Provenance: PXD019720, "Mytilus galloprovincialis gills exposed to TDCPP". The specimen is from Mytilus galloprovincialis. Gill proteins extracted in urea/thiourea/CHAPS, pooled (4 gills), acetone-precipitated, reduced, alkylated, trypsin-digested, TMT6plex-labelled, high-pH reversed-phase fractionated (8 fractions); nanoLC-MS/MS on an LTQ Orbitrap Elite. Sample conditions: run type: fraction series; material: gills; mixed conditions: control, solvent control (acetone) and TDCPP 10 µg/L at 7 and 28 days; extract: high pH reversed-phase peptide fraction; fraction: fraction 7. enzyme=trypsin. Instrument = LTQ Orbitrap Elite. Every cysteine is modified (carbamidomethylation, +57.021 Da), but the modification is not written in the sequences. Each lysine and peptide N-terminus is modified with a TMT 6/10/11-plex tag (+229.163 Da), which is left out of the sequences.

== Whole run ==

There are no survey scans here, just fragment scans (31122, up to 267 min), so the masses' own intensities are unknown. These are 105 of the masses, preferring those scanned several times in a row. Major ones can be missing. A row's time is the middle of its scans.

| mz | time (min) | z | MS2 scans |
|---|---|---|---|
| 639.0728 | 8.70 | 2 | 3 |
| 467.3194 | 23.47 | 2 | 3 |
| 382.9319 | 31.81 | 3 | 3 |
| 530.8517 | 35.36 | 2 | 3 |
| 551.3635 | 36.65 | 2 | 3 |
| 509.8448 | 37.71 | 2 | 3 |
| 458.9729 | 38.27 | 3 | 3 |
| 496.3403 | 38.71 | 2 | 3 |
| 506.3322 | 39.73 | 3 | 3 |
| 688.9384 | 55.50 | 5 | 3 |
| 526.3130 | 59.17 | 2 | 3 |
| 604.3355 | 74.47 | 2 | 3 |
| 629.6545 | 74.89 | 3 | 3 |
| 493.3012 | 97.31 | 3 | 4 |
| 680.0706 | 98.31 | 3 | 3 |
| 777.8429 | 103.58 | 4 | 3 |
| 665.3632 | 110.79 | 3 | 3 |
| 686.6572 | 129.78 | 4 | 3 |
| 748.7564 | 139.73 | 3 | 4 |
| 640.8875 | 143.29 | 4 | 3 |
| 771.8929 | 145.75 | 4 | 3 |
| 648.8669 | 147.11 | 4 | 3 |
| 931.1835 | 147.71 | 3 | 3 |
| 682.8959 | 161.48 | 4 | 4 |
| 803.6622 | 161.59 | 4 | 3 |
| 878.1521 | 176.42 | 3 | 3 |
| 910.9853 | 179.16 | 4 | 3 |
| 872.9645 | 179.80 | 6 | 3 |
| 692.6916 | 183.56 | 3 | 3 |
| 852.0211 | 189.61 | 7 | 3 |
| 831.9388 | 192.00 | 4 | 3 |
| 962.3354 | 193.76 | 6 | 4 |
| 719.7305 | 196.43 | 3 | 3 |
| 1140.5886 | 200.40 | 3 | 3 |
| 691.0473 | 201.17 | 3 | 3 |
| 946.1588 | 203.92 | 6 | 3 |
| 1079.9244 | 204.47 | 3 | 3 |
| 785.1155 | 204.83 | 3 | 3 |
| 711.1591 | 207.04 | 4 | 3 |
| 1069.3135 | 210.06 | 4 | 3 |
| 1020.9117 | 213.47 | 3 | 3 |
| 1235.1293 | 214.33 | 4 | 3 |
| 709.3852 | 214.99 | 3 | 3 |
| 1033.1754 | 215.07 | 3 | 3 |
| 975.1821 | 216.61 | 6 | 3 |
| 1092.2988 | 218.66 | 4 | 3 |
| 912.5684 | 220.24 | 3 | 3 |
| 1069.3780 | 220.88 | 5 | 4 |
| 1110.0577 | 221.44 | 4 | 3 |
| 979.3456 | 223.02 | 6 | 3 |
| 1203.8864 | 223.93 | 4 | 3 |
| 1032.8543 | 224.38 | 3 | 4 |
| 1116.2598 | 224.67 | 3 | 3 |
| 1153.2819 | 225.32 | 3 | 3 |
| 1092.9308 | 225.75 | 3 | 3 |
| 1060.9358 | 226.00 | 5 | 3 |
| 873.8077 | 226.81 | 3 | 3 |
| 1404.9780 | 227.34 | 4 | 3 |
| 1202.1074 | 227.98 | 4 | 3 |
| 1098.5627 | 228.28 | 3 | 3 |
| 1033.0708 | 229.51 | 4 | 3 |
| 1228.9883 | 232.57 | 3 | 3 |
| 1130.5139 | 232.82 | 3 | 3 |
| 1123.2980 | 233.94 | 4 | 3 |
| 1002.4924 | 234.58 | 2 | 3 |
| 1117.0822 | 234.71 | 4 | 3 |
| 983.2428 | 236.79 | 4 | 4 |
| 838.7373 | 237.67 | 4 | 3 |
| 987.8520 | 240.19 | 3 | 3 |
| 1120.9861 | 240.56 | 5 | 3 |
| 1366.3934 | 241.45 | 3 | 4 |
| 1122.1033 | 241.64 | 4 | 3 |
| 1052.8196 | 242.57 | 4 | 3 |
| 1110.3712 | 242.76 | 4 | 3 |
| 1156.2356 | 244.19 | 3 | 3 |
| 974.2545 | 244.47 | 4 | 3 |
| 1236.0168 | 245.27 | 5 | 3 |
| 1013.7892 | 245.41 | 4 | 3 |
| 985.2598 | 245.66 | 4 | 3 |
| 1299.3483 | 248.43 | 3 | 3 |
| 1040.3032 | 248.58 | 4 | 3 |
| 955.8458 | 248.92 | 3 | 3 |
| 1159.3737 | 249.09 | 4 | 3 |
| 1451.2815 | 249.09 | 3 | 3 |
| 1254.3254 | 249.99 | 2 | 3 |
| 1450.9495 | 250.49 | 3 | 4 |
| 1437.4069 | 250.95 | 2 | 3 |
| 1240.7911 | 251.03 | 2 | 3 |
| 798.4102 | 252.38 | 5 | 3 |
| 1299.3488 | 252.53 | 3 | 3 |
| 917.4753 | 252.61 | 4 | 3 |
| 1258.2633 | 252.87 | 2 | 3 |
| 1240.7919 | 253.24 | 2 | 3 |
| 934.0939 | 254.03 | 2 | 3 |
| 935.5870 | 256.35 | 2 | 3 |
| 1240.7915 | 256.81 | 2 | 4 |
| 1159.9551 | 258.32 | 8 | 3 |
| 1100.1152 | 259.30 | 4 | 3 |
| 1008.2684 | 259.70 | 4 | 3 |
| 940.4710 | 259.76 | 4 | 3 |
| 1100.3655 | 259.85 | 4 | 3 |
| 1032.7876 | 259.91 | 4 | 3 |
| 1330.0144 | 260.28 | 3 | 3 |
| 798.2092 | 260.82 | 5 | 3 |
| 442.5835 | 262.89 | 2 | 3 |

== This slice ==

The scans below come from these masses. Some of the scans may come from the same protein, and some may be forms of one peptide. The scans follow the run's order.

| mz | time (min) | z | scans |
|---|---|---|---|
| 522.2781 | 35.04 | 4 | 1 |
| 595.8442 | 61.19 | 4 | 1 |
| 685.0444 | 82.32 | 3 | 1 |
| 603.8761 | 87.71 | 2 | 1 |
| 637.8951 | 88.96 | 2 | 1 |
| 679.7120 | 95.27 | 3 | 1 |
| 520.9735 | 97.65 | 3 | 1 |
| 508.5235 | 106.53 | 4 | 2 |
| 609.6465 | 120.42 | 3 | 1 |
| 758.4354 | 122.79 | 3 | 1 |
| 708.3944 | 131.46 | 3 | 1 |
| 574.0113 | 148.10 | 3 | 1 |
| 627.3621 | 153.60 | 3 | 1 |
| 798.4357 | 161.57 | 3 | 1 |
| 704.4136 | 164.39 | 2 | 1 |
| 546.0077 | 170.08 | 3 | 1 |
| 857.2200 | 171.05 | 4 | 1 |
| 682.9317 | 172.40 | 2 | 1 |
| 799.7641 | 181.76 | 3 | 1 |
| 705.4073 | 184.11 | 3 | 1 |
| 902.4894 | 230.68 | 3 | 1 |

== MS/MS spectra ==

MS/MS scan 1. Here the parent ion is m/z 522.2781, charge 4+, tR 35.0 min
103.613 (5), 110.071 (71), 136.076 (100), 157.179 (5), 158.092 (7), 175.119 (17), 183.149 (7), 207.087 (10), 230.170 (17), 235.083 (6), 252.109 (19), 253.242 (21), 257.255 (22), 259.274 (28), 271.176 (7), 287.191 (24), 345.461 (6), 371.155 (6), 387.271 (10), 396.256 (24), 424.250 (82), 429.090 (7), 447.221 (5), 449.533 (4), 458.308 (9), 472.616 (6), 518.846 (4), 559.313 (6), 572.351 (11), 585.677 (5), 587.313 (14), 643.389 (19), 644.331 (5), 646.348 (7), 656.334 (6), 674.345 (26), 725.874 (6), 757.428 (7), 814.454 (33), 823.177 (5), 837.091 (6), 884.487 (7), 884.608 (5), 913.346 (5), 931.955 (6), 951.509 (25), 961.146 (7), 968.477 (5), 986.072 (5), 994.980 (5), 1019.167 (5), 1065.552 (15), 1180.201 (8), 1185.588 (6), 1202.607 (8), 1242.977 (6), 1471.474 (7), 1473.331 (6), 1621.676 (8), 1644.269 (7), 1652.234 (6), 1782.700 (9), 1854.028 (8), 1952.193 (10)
Peak annotations: 175.119 (y1 +R) | 387.271 (y3 +VI) | 458.308 (y4 +A) | 572.351 (y5 +N) | 643.389 (y6 +A) | 757.428 (y7 +N) | 814.454 (y8 +G) | 951.509 (y9 +H) | 1065.552 (y10 +N) | 1202.607 (y11 +H) | 287.191 (b1 +G) | 424.250 (b2 +H) | 587.313 (b3 +Y) | 674.345 (b4 +S) | 884.487 (b6 +PI) | 158.092 (y1-NH3) | 271.176 (y2-NH3) | 1185.588 (y11-NH3) | 656.334 (b4-H2O) | 396.256 (a2) | 559.313 (a3) | 646.348 (a4) | 252.109 (HN internal) | 110.071 (imm(H)) | 136.076 (imm(Y)) | 230.170 (tag ion)
Best candidate: GHYSPIHNHGNANAVIR (confidence 99%)

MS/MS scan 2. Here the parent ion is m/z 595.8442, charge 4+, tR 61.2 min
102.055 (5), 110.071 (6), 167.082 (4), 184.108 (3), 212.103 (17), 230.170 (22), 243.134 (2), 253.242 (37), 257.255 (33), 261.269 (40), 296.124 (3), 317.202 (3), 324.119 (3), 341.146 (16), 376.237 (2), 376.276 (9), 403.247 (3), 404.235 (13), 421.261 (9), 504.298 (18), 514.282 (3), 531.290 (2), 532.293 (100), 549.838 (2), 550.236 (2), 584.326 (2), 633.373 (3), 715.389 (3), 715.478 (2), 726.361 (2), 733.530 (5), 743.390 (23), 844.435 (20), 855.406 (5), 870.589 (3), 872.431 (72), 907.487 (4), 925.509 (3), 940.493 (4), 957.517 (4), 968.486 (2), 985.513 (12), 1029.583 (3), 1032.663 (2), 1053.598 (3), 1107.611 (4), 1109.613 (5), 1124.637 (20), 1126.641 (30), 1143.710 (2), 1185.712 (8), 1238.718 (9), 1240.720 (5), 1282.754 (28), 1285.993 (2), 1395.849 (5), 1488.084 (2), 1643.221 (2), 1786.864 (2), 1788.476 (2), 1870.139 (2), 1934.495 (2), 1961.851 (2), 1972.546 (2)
Peak annotations: 376.276 (y1 +K) | 733.530 (y2 +K) | 870.589 (y3 +H) | 549.838 (y5++ +NN) | 1185.712 (y6 +S) | 1282.754 (y7 +P) | 1395.849 (y8 +L) | 317.202 (b1 +S) | 404.235 (b2 +S) | 532.293 (b3 +Q) | 743.390 (b5 +PN) | 872.431 (b6 +E) | 985.513 (b7 +I) | 633.373 (y7-NH3++) | 514.282 (b3-H2O) | 726.361 (b5-NH3) | 855.406 (b6-NH3) | 968.486 (b7-NH3) | 376.237 (a2) | 504.298 (a3) | 715.389 (a5) | 844.435 (a6) | 957.517 (a7) | 184.108 (PN-CO internal) | 212.103 (PN internal) | 243.134 (EI internal) | 341.146 (PNE internal) | 550.236 (PSNNH internal) | 102.055 (imm(E)) | 110.071 (imm(H)) | 230.170 (tag ion)
Best candidate: SSQPNEILPSNNHKK (confidence 99%)

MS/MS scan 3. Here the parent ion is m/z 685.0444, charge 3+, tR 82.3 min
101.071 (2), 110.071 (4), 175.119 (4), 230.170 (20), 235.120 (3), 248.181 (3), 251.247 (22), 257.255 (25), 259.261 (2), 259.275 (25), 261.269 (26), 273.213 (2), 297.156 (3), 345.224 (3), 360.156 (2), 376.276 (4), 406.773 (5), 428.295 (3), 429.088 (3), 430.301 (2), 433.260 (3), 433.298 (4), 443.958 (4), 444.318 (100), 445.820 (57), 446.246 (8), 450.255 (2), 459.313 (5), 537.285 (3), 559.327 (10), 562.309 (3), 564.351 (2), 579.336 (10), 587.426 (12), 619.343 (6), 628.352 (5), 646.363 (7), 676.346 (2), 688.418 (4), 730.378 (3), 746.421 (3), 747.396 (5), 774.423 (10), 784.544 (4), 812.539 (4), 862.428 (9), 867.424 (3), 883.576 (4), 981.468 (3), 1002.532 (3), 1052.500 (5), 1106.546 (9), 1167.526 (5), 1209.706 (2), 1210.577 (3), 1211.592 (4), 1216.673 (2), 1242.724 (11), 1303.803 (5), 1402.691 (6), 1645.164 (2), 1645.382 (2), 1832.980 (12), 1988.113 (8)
Peak annotations: 376.276 (y1 +K) | 587.426 (b1 +K) | 812.539 (b3 +PQ) | 406.773 (b3++) | 883.576 (b4 +A) | 564.351 (b6++ +PF) | 1242.724 (b7 +D) | 459.313 (y2-CH4SO) | 619.343 (y3-CH4SO) | 862.428 (y5-CH4SO) | 1106.546 (y7-CH4SO) | 1402.691 (y10-CH4SO) | 784.544 (a3) | 101.071 (imm(Q)) | 230.170 (tag ion)
Best candidate: KPQAPFDQCM(+15.99)K (confidence 90%)
Probable second peptide in the scan: SEISQLDANCQPHGIR/3 at m/z 685.35, with 175.119 (y1) | 345.224 (y3) | 446.246 (b2) | 559.327 (b3) | 579.336 (y5) | 646.363 (b4) | 774.423 (b5) | 867.424 (y7) | 981.468 (y8) | 1002.532 (b7) | 1052.500 (y9) | 1167.526 (y10)

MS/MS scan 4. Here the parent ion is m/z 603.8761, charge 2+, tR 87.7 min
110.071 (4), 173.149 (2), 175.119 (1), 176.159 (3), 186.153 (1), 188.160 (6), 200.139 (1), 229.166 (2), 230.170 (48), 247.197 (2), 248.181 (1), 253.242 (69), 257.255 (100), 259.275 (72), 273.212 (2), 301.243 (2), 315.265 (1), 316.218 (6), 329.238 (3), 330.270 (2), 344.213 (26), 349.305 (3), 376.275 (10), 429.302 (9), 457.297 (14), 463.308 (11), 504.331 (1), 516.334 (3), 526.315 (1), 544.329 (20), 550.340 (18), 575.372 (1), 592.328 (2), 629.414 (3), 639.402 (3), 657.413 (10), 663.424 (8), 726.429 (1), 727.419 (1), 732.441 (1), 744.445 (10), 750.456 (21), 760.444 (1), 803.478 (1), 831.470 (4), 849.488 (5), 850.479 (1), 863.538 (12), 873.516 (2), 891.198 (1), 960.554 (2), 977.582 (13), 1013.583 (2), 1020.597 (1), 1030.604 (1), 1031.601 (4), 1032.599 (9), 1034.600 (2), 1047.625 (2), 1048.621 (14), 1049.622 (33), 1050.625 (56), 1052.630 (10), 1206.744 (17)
Peak annotations: 376.275 (y1 +K) | 463.308 (y2 +S) | 550.340 (y3 +S) | 663.424 (y4 +L) | 750.456 (y5 +S) | 863.538 (y6 +L) | 344.213 (b1 +N) | 457.297 (b2 +L) | 544.329 (b3 +S) | 657.413 (b4 +L) | 744.445 (b5 +S) | 831.470 (b6 +S) | 732.441 (y5-H2O) | 526.315 (b3-H2O) | 639.402 (b4-H2O) | 726.429 (b5-H2O) | 727.419 (b5-NH3) | 316.218 (a1) | 429.302 (a2) | 516.334 (a3) | 629.414 (a4) | 803.478 (a6) | 1206.744 (prec) | 230.170 (tag ion)
Best candidate: NLSLSSK (confidence 90%)

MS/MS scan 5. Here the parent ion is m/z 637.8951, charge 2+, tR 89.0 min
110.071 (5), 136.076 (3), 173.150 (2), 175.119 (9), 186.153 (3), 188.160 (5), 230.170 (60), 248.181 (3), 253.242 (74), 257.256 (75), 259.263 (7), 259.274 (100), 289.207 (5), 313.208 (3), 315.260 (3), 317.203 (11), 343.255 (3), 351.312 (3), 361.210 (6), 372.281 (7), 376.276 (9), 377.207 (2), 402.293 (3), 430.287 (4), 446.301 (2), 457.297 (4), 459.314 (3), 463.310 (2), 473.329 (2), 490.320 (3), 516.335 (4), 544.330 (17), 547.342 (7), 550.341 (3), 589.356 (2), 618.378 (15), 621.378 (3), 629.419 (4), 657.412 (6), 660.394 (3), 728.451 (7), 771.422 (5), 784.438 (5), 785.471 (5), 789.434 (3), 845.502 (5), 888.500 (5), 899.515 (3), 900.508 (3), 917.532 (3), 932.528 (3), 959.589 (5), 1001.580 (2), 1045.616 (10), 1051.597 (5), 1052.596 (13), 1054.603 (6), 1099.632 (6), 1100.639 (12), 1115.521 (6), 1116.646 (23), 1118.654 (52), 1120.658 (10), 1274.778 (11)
Peak annotations: 376.276 (y1 +K) | 490.320 (y2 +N) | 547.342 (y3 +G) | 618.378 (y4 +A) | 845.502 (y6 +NI) | 317.203 (b1 +S) | 430.287 (b2 +L) | 544.330 (b3 +N) | 657.412 (b4 +I) | 728.451 (b5 +A) | 785.471 (b6 +G) | 899.515 (b7 +N) | 289.207 (a1) | 402.293 (a2) | 516.335 (a3) | 629.419 (a4) | 1274.778 (prec) | 230.170 (tag ion)
Best candidate: SLNIAGNK (confidence 90%)

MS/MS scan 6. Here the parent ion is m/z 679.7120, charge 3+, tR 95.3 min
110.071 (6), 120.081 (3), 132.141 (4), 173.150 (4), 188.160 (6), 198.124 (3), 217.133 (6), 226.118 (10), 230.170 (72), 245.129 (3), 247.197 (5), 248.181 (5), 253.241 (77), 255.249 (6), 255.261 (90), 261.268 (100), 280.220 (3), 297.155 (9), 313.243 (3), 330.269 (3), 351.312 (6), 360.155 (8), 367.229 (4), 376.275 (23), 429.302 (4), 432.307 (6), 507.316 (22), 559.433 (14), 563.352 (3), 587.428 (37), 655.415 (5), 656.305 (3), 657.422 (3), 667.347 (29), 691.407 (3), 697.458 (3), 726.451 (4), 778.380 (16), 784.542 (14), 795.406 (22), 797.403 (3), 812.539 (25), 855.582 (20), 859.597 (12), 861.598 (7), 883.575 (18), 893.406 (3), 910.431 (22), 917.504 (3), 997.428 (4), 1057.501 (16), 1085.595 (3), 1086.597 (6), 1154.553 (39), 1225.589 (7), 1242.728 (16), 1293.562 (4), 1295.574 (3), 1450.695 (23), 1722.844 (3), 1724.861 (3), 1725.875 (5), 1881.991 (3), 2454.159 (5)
Against scan 3, the neutral mass is about 16.00 Da lighter. Shared peaks include that scan's b1, b3, b4, b7 and y1.
Peak annotations: 376.275 (y1 +K) | 507.316 (y2 +M) | 667.347 (y3 +C) | 795.406 (y4 +Q) | 910.431 (y5 +D) | 1057.501 (y6 +F) | 1154.553 (y7 +P) | 1225.589 (y8 +A) | 1450.695 (y10 +PQ) | 587.428 (b1 +K) | 812.539 (b3 +PQ) | 883.575 (b4 +A) | 1242.728 (b7 +PFD) | 778.380 (y4-NH3) | 893.406 (y5-NH3) | 559.433 (a1) | 784.542 (a3) | 855.582 (a4) | 297.155 (PQA internal) | 360.155 (PFD internal) | 656.305 (PQAPFD internal) | 120.081 (imm(F)) | 230.170 (tag ion)
Best candidate: KPQAPFDQCMK (confidence 99%)

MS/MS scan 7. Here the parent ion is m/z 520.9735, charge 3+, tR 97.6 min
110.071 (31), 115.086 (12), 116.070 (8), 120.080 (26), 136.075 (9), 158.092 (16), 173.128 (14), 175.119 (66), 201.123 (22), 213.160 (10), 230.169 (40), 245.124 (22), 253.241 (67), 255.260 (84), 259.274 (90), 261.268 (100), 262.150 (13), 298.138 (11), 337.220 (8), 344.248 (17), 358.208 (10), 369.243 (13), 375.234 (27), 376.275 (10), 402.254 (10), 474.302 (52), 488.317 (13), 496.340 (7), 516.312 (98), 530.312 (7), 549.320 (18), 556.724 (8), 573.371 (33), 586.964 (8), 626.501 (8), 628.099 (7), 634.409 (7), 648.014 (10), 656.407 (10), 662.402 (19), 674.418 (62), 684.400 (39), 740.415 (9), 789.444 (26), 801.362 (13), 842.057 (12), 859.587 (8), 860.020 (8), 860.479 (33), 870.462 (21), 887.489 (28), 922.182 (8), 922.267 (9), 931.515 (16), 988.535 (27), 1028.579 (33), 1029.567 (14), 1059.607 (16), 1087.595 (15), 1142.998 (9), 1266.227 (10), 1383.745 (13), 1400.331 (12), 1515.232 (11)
Peak annotations: 175.119 (y1 +R) | 262.150 (y2 +S) | 375.234 (y3 +L) | 474.302 (y4 +V) | 573.371 (y5 +V) | 674.418 (y6 +T) | 789.444 (y7 +D) | 860.479 (y8 +A) | 931.515 (y9 +A) | 1028.579 (y10 +P) | 887.489 (b6) | 988.535 (b7 +T) | 158.092 (y1-NH3) | 245.124 (y2-NH3) | 358.208 (y3-NH3) | 656.407 (y6-H2O) | 516.312 (b2-NH3) | 684.400 (b4-NH3) | 870.462 (b6-NH3) | 173.128 (TV-CO internal) | 201.123 (TV internal) | 213.160 (VL internal) | 120.080 (imm(F)) | 230.169 (tag ion)
Best candidate: RFPAADTVVLSR (confidence 99%)

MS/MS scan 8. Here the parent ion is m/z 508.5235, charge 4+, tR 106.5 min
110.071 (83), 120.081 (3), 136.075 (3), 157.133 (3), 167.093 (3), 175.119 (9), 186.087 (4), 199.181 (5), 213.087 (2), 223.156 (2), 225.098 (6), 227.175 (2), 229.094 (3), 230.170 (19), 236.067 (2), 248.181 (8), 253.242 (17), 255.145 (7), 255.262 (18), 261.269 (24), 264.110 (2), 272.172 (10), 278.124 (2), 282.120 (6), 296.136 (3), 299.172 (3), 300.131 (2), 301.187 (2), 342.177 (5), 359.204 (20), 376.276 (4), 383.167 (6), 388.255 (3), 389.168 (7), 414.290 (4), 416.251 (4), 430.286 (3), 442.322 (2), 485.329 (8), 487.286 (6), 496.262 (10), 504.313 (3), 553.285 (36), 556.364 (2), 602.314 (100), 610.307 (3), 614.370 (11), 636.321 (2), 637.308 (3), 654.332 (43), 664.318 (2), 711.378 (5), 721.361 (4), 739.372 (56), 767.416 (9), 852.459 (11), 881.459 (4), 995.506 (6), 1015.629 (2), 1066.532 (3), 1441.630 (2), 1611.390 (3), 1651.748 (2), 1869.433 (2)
Peak annotations: 175.119 (y1 +R) | 272.172 (y2 +P) | 359.204 (y3 +S) | 496.262 (y4 +H) | 553.285 (y5 +G) | 654.332 (y6 +T) | 767.416 (y7 +L) | 881.459 (y8 +N) | 995.506 (y9 +N) | 1066.532 (y10 +A) | 416.251 (b1 +W) | 487.286 (b2 +A) | 602.314 (b3 +D) | 739.372 (b4 +H) | 852.459 (b5 +L) | 255.145 (y2-NH3) | 342.177 (y3-NH3) | 636.321 (y6-H2O) | 637.308 (y6-NH3) | 721.361 (b4-H2O) | 388.255 (a1) | 711.378 (a4) | 186.087 (AN internal) | 199.181 (LL-CO internal) | 225.098 (HS internal) | 227.175 (LL internal) | 229.094 (NN internal) | 264.110 (GHS-H2O internal) | 278.124 (TGH-H2O internal) | 282.120 (GHS internal) | 296.136 (TGH internal) | 299.172 (LAN internal) | 300.131 (ANN internal) | 383.167 (TGHS internal) | 110.071 (imm(H)) | 230.170 (tag ion)
Best candidate: WADHLLANNLTGHSPR (confidence 99%)

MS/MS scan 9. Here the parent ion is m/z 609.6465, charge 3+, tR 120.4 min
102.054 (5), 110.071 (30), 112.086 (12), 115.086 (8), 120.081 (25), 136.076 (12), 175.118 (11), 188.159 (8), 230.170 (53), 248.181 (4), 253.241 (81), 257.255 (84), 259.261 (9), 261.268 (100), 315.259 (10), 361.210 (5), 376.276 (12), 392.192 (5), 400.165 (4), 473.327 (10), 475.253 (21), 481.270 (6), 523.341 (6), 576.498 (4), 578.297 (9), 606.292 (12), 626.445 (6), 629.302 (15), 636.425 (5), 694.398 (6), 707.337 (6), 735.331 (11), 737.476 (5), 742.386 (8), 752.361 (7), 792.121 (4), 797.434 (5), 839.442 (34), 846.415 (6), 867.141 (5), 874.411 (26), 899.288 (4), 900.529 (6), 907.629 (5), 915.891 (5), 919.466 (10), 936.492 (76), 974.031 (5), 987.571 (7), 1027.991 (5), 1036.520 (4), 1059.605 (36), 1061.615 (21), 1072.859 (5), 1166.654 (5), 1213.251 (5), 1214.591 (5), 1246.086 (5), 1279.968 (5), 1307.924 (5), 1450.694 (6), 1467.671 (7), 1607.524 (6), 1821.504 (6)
Peak annotations: 175.118 (y1 +R) | 629.302 (y5) | 742.386 (y6 +I) | 839.442 (y7 +P) | 936.492 (y8 +P) | 361.210 (b1 +M) | 475.253 (b2 +N) | 606.292 (b3 +M) | 735.331 (b4 +E) | 392.192 (y3-NH3) | 919.466 (y8-NH3) | 874.411 (b5-NH3) | 578.297 (a3) | 707.337 (a4) | 102.054 (imm(E)) | 112.086 (imm(R-NH3)) | 120.081 (imm(F)) | 136.076 (imm(Y)) | 230.170 (tag ion)
Best candidate: MNMERPPIGYFSR (confidence 99%)

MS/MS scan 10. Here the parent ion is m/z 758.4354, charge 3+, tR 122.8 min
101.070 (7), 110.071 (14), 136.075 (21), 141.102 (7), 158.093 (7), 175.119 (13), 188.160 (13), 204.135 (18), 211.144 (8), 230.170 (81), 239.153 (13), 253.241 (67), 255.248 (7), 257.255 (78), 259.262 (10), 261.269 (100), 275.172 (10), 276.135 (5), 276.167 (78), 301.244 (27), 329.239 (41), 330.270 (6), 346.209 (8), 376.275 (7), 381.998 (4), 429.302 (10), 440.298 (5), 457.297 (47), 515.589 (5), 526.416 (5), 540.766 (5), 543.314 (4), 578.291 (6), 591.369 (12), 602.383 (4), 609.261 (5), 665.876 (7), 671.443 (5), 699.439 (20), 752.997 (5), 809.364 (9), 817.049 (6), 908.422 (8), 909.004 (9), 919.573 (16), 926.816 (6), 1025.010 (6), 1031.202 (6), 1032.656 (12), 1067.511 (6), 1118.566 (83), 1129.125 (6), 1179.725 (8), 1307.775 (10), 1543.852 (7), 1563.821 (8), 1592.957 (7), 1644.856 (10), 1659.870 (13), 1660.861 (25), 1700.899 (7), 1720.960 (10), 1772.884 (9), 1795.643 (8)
Peak annotations: 175.119 (y1 +R) | 276.167 (y2 +T) | 809.364 (y7) | 1118.566 (y10 +PLV) | 909.004 (y14++) | 329.239 (b1 +V) | 457.297 (b2 +Q) | 158.093 (y1-NH3) | 301.244 (a1) | 429.302 (a2) | 602.383 (PFK internal) | 699.439 (PPFK internal) | 101.070 (imm(Q)) | 230.170 (tag ion)
Best candidate: VQPPFKPLVTSETDTR (confidence 90%)

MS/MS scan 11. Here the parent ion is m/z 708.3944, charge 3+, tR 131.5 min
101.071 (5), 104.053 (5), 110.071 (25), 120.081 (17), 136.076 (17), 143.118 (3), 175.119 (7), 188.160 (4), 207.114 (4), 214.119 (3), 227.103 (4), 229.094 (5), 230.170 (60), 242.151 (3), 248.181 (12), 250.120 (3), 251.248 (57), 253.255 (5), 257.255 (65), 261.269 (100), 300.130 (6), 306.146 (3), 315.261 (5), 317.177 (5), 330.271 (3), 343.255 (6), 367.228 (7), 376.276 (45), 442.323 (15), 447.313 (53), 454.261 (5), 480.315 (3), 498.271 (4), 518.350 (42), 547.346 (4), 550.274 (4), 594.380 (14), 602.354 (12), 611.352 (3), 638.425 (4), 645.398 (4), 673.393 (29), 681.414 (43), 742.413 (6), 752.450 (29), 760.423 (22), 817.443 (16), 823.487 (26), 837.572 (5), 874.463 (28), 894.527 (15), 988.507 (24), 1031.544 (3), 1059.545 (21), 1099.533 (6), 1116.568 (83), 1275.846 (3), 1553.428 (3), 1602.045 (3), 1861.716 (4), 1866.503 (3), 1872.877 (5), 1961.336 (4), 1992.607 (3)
Peak annotations: 376.276 (y1 +K) | 447.313 (y2 +A) | 518.350 (y3 +A) | 681.414 (y4 +Y) | 752.450 (y5 +A) | 823.487 (y6 +A) | 894.527 (y7 +A) | 343.255 (b1 +I) | 442.323 (b2 +V) | 602.354 (b3 +C) | 673.393 (b4 +A) | 760.423 (b5 +S) | 817.443 (b6 +G) | 874.463 (b7 +G) | 988.507 (b8 +N) | 1059.545 (b9 +A) | 1116.568 (b10 +G) | 742.413 (b5-H2O) | 1099.533 (b10-NH3) | 315.261 (a1) | 645.398 (a4) | 214.119 (AAA internal) | 229.094 (GGN internal) | 242.151 (AGL internal) | 300.130 (GGNA internal) | 306.146 (AAY internal) | 136.076 (imm(Y)) | 230.170 (tag ion)
Best candidate: IVCASGGNAGLAAAYAAK (confidence 99%)

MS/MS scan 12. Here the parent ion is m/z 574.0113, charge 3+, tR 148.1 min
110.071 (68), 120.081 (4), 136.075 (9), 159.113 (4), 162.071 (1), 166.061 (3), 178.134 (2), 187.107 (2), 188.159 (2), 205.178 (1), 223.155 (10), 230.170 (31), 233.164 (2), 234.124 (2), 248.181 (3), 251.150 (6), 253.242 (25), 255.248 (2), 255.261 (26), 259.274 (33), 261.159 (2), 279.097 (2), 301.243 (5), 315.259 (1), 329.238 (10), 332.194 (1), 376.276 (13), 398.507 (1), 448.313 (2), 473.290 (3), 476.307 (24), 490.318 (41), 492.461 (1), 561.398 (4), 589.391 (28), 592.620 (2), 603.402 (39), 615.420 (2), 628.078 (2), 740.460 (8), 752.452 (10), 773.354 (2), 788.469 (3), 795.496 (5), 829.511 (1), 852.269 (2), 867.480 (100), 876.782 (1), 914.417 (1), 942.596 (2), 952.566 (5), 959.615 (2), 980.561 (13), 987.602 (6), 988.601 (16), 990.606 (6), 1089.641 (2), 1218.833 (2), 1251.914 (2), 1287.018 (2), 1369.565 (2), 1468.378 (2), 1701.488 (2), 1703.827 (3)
Peak annotations: 376.276 (y1 +K) | 490.318 (y2 +N) | 603.402 (y3 +I) | 740.460 (y4 +H) | 329.238 (b1 +V) | 476.307 (b2 +F) | 589.391 (b3 +I) | 752.452 (b4 +Y) | 867.480 (b5 +D) | 980.561 (b6 +L) | 473.290 (y2-NH3) | 301.243 (a1) | 448.313 (a2) | 561.398 (a3) | 952.566 (a6) | 223.155 (LH-CO internal) | 233.164 (FI-CO internal) | 251.150 (LH internal) | 261.159 (FI internal) | 279.097 (YD internal) | 110.071 (imm(H)) | 120.081 (imm(F)) | 136.075 (imm(Y)) | 230.170 (tag ion)
Best candidate: VFIYDLHINK (confidence 99%)

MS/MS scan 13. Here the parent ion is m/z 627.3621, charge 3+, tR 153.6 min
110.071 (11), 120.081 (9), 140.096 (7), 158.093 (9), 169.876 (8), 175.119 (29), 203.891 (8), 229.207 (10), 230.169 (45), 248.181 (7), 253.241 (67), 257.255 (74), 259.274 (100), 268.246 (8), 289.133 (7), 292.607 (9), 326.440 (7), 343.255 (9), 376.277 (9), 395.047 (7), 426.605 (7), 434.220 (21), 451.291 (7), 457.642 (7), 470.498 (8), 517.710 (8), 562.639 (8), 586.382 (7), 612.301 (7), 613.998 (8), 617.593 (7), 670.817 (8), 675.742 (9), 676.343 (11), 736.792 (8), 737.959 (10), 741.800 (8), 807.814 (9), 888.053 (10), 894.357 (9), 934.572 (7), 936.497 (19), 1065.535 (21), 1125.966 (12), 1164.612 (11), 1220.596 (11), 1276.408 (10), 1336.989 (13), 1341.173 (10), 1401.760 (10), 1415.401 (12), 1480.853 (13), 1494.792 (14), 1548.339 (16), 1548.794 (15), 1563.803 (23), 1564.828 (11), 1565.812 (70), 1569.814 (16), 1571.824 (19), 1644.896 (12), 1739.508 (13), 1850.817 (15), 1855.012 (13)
Peak annotations: 175.119 (y1 +R) | 434.220 (y3 +QM) | 676.343 (y5 +LE) | 936.497 (y7 +FI) | 1065.535 (y8 +E) | 1164.612 (y9 +V) | 158.093 (y1-NH3) | 289.133 (y2-NH3) | 120.081 (imm(F)) | 230.169 (tag ion)
Best candidate: EKVEFILEQMR (confidence 90%)

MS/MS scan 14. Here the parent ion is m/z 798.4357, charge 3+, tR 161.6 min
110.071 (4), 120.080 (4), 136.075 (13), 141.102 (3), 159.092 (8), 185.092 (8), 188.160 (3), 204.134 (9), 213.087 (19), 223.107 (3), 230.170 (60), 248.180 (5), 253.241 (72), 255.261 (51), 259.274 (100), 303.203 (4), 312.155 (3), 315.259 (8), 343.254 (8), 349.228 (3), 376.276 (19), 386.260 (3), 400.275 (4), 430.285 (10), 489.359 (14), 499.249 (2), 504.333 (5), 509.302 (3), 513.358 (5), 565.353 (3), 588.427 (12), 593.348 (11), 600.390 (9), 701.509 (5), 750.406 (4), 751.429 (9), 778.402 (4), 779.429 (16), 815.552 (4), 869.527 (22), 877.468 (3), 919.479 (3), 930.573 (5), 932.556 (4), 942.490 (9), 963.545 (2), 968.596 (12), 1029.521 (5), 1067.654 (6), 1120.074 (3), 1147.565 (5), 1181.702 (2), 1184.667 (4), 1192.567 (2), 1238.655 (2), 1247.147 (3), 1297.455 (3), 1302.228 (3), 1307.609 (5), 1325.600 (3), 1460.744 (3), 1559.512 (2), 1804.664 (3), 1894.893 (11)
Peak annotations: 376.276 (y1 +K) | 489.359 (y2 +L) | 588.427 (y3 +V) | 701.509 (y4 +L) | 815.552 (y5 +N) | 930.573 (y6 +D) | 343.254 (b1 +I) | 430.285 (b2 +S) | 593.348 (b3 +Y) | 779.429 (b4 +W) | 942.490 (b5 +Y) | 1029.521 (b6 +S) | 1307.609 (b8 +YD) | 315.259 (a1) | 565.353 (a3) | 751.429 (a4) | 136.075 (imm(Y)) | 159.092 (imm(W)) | 230.170 (tag ion)
Best candidate: ISYWYSYDRDNLVLK (confidence 99%)

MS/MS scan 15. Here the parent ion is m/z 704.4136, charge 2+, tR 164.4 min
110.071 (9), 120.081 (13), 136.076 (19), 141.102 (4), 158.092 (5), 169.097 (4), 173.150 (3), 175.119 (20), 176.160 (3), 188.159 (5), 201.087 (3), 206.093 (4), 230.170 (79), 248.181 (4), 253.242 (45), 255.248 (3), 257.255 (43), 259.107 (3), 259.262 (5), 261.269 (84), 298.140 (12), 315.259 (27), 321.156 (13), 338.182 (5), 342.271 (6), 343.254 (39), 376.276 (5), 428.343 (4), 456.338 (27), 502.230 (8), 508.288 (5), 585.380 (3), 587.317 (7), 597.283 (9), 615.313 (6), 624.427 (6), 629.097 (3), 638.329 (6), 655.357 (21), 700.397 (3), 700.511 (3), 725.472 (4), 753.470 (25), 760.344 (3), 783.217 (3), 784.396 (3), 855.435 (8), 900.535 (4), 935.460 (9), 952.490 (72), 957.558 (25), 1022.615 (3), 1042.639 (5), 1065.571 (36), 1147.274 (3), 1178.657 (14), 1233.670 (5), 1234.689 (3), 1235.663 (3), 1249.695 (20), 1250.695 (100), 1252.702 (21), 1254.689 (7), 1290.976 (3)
Peak annotations: 175.119 (y1 +R) | 338.182 (y2 +Y) | 508.288 (y4 +GI) | 655.357 (y5 +F) | 784.396 (y6 +E) | 855.435 (y7 +A) | 952.490 (y8 +P) | 1065.571 (y9 +L) | 343.254 (b1 +I) | 456.338 (b2 +L) | 624.427 (b4 +PA) | 753.470 (b5 +E) | 900.535 (b6 +F) | 957.558 (b7 +G) | 158.092 (y1-NH3) | 321.156 (y2-NH3) | 638.329 (y5-NH3) | 935.460 (y8-NH3) | 315.259 (a1) | 428.343 (a2) | 725.472 (a5) | 141.102 (PA-CO internal) | 169.097 (PA internal) | 201.087 (AE internal) | 298.140 (PAE internal) | 502.230 (PAEFG internal) | 615.313 (PAEFGI internal) | 120.081 (imm(F)) | 136.076 (imm(Y)) | 230.170 (tag ion)
Best candidate: ILPAEFGIYR (confidence 99%)

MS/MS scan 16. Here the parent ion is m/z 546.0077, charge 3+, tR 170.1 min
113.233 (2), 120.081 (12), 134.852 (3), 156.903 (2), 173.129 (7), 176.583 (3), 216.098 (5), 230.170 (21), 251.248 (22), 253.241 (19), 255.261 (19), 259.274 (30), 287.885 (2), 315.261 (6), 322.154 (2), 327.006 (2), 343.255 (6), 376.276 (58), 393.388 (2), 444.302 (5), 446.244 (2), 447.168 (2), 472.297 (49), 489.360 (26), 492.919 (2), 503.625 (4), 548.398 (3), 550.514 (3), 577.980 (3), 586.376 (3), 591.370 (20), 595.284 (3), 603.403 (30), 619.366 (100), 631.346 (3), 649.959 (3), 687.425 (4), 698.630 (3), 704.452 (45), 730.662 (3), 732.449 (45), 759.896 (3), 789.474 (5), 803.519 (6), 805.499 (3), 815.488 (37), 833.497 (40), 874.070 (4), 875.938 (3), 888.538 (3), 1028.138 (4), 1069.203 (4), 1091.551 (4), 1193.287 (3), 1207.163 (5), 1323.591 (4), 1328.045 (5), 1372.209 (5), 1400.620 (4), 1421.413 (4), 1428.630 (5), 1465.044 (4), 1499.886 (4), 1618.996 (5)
Peak annotations: 376.276 (y1 +K) | 489.360 (y2 +I) | 803.519 (y5 +NSI) | 343.255 (b1 +L) | 603.403 (b3 +IF) | 704.452 (b4 +T) | 833.497 (b5 +E) | 815.488 (b5-H2O) | 315.261 (a1) | 805.499 (a5) | 120.081 (imm(F)) | 230.170 (tag ion)
Best candidate: LIFTENSIIK (confidence 98%)

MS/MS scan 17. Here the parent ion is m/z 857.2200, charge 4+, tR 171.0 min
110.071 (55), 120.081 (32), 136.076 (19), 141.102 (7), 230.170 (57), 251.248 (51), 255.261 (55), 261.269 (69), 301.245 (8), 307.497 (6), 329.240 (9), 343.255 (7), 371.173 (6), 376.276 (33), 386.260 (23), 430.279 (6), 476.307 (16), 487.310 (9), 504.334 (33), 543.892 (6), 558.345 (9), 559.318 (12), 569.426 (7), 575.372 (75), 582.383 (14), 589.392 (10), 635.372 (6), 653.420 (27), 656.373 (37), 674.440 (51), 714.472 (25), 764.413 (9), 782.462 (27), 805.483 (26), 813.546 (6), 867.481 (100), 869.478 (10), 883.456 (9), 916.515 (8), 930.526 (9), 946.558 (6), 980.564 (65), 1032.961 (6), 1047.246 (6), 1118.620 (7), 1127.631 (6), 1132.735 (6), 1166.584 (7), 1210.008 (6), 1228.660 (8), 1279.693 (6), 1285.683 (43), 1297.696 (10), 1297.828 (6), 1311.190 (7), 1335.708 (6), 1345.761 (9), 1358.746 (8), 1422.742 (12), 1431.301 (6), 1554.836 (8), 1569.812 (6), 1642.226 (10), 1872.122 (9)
Relative to scan 12, this peptide measures about 1705.84 Da heavier. Recurring here: that scan's b1, b2, b3, b5, b6 and y1.
Peak annotations: 376.276 (y1 +K) | 504.334 (y2 +Q) | 575.372 (y3 +A) | 674.440 (y4 +V) | 805.483 (y5 +M) | 1335.708 (y9) | 329.240 (b1 +V) | 476.307 (b2 +F) | 589.392 (b3 +I) | 867.481 (b5 +YD) | 980.564 (b6 +L) | 559.318 (b7++ +H) | 1311.190 (b17++) | 487.310 (y2-NH3) | 558.345 (y3-NH3) | 916.515 (y6-NH3) | 301.245 (a1) | 371.173 (PLC internal) | 635.372 (NKY internal) | 764.413 (NKYE internal) | 110.071 (imm(H)) | 120.081 (imm(F)) | 136.076 (imm(Y)) | 230.170 (tag ion)
Best candidate: VFIYDLHINKYEPLCEQMVAQK (confidence 99%)

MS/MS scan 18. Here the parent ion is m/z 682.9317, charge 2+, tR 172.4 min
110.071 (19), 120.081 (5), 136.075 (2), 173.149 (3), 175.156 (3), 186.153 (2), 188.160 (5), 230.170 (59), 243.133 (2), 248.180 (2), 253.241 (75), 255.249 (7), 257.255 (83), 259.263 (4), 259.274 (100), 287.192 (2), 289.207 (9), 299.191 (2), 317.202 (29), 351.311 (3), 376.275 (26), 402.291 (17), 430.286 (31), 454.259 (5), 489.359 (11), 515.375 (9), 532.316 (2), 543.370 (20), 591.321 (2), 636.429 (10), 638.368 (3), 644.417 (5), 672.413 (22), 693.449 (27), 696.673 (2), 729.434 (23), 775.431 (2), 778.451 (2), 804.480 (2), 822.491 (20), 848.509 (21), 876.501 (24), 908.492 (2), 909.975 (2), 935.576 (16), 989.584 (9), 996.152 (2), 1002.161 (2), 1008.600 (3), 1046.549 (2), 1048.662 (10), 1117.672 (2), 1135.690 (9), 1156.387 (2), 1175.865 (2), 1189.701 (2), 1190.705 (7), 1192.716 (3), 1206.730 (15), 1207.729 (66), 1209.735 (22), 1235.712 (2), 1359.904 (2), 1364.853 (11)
Peak annotations: 376.275 (y1 +K) | 489.359 (y2 +L) | 636.429 (y3 +F) | 693.449 (y4 +G) | 822.491 (y5 +E) | 935.576 (y6 +L) | 1048.662 (y7 +L) | 317.202 (b1 +S) | 430.286 (b2 +L) | 543.370 (b3 +L) | 672.413 (b4 +E) | 729.434 (b5 +G) | 876.501 (b6 +F) | 989.584 (b7 +L) | 804.480 (y5-H2O) | 289.207 (a1) | 402.291 (a2) | 515.375 (a3) | 644.417 (a4) | 848.509 (a6) | 1364.853 (prec) | 120.081 (imm(F)) | 230.170 (tag ion)
Best candidate: SLLEGFLK (confidence 99%)

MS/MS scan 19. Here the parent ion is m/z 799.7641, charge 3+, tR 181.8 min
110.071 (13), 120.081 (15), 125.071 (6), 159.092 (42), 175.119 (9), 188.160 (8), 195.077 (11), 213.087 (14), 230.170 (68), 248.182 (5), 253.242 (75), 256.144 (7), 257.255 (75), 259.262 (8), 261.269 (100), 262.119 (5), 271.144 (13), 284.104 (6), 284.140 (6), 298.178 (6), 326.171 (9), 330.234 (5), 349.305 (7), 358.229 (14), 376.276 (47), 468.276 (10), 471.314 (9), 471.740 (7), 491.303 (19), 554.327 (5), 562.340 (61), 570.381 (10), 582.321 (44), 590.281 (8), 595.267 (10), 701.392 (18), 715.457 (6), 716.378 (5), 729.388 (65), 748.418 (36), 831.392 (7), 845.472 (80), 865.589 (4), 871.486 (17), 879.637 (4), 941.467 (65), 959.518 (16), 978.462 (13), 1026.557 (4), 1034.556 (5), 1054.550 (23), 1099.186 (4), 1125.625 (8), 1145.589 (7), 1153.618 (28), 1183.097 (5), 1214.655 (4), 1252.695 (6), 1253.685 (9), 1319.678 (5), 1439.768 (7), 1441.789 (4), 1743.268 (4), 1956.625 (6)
Peak annotations: 376.276 (y1 +K) | 491.303 (y2 +D) | 562.340 (y3 +A) | 748.418 (y4 +W) | 845.472 (y5 +P) | 959.518 (y6 +N) | 1145.589 (y7 +W) | 468.276 (b2 +TH) | 582.321 (b3 +N) | 729.388 (b4 +F) | 941.467 (b6 +PD) | 1054.550 (b7 +I) | 1153.618 (b8 +V) | 1252.695 (b9 +V) | 554.327 (a3) | 701.392 (a4) | 1026.557 (a7) | 1125.625 (a8) | 213.087 (PD internal) | 256.144 (PW-CO internal) | 262.119 (NF internal) | 284.140 (PW internal) | 326.171 (PDI internal) | 110.071 (imm(H)) | 120.081 (imm(F)) | 159.092 (imm(W)) | 230.170 (tag ion)
Best candidate: THNFPDIVVWNPWADK (confidence 99%)
Probable second peptide in the scan: QIVWDYIEKNDLVEFPRPCYR/4 at m/z 800.43, with 175.119 (y1) | 471.314 (b2) | 570.381 (b3) | 595.267 (y4) | 871.486 (b5) | 1034.556 (b6)

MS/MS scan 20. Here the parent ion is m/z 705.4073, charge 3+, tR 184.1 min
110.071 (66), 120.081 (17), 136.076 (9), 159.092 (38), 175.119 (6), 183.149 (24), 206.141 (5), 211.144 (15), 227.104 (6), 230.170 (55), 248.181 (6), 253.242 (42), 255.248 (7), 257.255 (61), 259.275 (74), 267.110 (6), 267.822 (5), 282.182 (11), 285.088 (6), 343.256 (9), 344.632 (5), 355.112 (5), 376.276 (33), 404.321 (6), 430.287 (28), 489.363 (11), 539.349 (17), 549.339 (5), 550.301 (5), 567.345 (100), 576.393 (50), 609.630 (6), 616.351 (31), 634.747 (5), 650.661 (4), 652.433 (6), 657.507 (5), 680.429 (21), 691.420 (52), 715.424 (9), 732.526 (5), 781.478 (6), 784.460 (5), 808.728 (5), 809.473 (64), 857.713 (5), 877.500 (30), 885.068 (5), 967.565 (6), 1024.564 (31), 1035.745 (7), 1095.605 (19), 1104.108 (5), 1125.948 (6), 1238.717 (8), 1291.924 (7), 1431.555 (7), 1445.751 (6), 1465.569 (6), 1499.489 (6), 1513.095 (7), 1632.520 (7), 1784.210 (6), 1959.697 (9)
Peak annotations: 376.276 (y1 +K) | 489.363 (y2 +L) | 576.393 (y3 +S) | 691.420 (y4 +D) | 877.500 (y5 +W) | 1024.564 (y6 +F) | 1095.605 (y7 +A) | 343.256 (b1 +L) | 430.287 (b2 +S) | 567.345 (b3 +H) | 680.429 (b4 +I) | 809.473 (b5 +E) | 549.339 (b3-H2O) | 539.349 (a3) | 652.433 (a4) | 781.478 (a5) | 183.149 (PI-CO internal) | 211.144 (PI internal) | 227.104 (EP internal) | 282.182 (PIA internal) | 110.071 (imm(H)) | 120.081 (imm(F)) | 159.092 (imm(W)) | 230.170 (tag ion)
Best candidate: LSHIEPIAFWDSLK (confidence 99%)

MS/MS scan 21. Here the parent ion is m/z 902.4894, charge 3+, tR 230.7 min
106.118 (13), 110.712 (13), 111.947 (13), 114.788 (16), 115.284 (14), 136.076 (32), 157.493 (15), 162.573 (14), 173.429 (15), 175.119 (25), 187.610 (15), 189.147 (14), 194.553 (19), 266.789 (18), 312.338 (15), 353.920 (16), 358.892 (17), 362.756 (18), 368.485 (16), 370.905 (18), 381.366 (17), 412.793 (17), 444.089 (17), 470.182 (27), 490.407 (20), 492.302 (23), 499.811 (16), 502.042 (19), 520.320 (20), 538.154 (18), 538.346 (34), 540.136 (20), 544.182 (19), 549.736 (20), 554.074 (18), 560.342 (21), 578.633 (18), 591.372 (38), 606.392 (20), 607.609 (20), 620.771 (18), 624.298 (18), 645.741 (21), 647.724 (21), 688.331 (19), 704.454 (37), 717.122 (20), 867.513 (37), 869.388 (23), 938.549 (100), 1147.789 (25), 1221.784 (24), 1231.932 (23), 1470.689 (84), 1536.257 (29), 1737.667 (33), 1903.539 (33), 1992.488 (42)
Peak annotations: 175.119 (y1 +R) | 538.346 (y4 +LIH) | 1470.689 (y12) | 492.302 (b2 +YV) | 591.372 (b3 +V) | 704.454 (b4 +L) | 867.513 (b5 +Y) | 938.549 (b6 +A) | 136.076 (imm(Y))
Best candidate: YVVLYAILAPFDNEQSDLIHR (confidence 90%)

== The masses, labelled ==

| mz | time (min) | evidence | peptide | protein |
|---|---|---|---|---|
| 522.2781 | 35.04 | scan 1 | GHYSPIHNHGNANAVIR | Cysteine dioxygenase (A0A8B6HPZ2) |
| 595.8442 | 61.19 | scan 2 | SSQPNEILPSNNHKK | SCP domain-containing protein (A0A8B6EJQ6) |
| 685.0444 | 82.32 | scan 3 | KPQAPFDQCM(+15.99)K | NADH dehydrogenase (Ubiquinone) 1 alpha subcomplex subunit 8 (A0A8B6DFL9) |
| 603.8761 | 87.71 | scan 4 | NLSLSSK | SCP domain-containing protein (A0A8B6EJQ6) |
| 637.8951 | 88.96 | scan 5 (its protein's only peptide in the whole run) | SLNIAGNK | Disease resistance R13L4/SHOC-2-like LRR domain-containing protein (A0A8B6EQJ3) (rests on one peptide) |
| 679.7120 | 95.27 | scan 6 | KPQAPFDQCMK | NADH dehydrogenase (Ubiquinone) 1 alpha subcomplex subunit 8 (A0A8B6DFL9) |
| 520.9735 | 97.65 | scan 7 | RFPAADTVVLSR | glucose-6-phosphate 1-epimerase (A0A8B6ES54) |
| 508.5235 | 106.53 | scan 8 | WADHLLANNLTGHSPR | SCP domain-containing protein (A0A8B6EJQ6) |
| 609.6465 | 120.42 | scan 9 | MNMERPPIGYFSR | NADH dehydrogenase (Ubiquinone) 1 alpha subcomplex subunit 8 (A0A8B6DFL9) |
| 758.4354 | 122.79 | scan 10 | VQPPFKPLVTSETDTR | ATP-binding cassette, subfamily A (ABC1), member 1 (A0A8B6F162) |
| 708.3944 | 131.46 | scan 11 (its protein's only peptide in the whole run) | IVCASGGNAGLAAAYAAK | L-serine ammonia-lyase (A0A8B6FST8) (rests on one peptide) |
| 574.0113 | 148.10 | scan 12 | VFIYDLHINK | Dynein intermediate chain 1, axonemal (A0A8B6GJK9) |
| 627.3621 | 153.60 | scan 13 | EKVEFILEQMR | 26S proteasome regulatory subunit N5 (A0A8B6H6R5) |
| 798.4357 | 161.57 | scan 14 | ISYWYSYDRDNLVLK | Cysteine dioxygenase (A0A8B6HPZ2) |
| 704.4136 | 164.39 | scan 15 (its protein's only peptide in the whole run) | ILPAEFGIYR | SMB domain-containing protein (A0A8B6DYC8) (rests on one peptide) |
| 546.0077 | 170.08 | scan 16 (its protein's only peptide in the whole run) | LIFTENSIIK | Uncharacterized protein (A0A8B6F3R6) (rests on one peptide) |
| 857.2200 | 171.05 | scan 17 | VFIYDLHINKYEPLCEQMVAQK | Dynein intermediate chain 1, axonemal (A0A8B6GJK9) |
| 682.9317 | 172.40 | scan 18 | SLLEGFLK | ATP-binding cassette, subfamily A (ABC1), member 1 (A0A8B6F162) |
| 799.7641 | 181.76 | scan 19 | THNFPDIVVWNPWADK | glucose-6-phosphate 1-epimerase (A0A8B6ES54) |
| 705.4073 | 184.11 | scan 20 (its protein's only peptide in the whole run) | LSHIEPIAFWDSLK | LRRCT domain-containing protein (A0A8B6BKV3) (rests on one peptide) |
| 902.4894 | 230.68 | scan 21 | YVVLYAILAPFDNEQSDLIHR | 26S proteasome regulatory subunit N5 (A0A8B6H6R5) |

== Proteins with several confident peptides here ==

- Scans 1 and 14: 2 peptides of Cysteine dioxygenase (MGAL_10B022145, A0A8B6HPZ2). These scans cover residues 100-114 and 304-320 of its 429 residues.
- Scans 2, 4 and 8: 3 peptides of SCP domain-containing protein (MGAL_10B029064, A0A8B6EJQ6). These scans cover residues 81-102 and 151-166 of its 270 residues.
- Scans 3, 6 and 9: 2 peptides of NADH dehydrogenase (Ubiquinone) 1 alpha subcomplex subunit 8 (MGAL_10B040702, A0A8B6DFL9). These scans cover residues 60-70 and 73-85 of its 130 residues.
- Scans 7 and 19: 2 peptides of glucose-6-phosphate 1-epimerase (MGAL_10B009087, A0A8B6ES54). These scans cover residues 8-19 and 225-240 of its 284 residues.
- Scans 10 and 18: 2 peptides of ATP-binding cassette, subfamily A (ABC1), member 1 (MGAL_10B083528, A0A8B6F162). These scans cover residues 37-44 and 80-95 of its 3448 residues.
- Scans 12 and 17: 2 peptides of Dynein intermediate chain 1, axonemal (MGAL_10B006669, A0A8B6GJK9). These scans cover residues 616-637 of its 715 residues.
- Scans 13 and 21: 2 peptides of 26S proteasome regulatory subunit N5 (MGAL_10B047561, A0A8B6H6R5). These scans cover residues 105-115 and 193-213 of its 381 residues.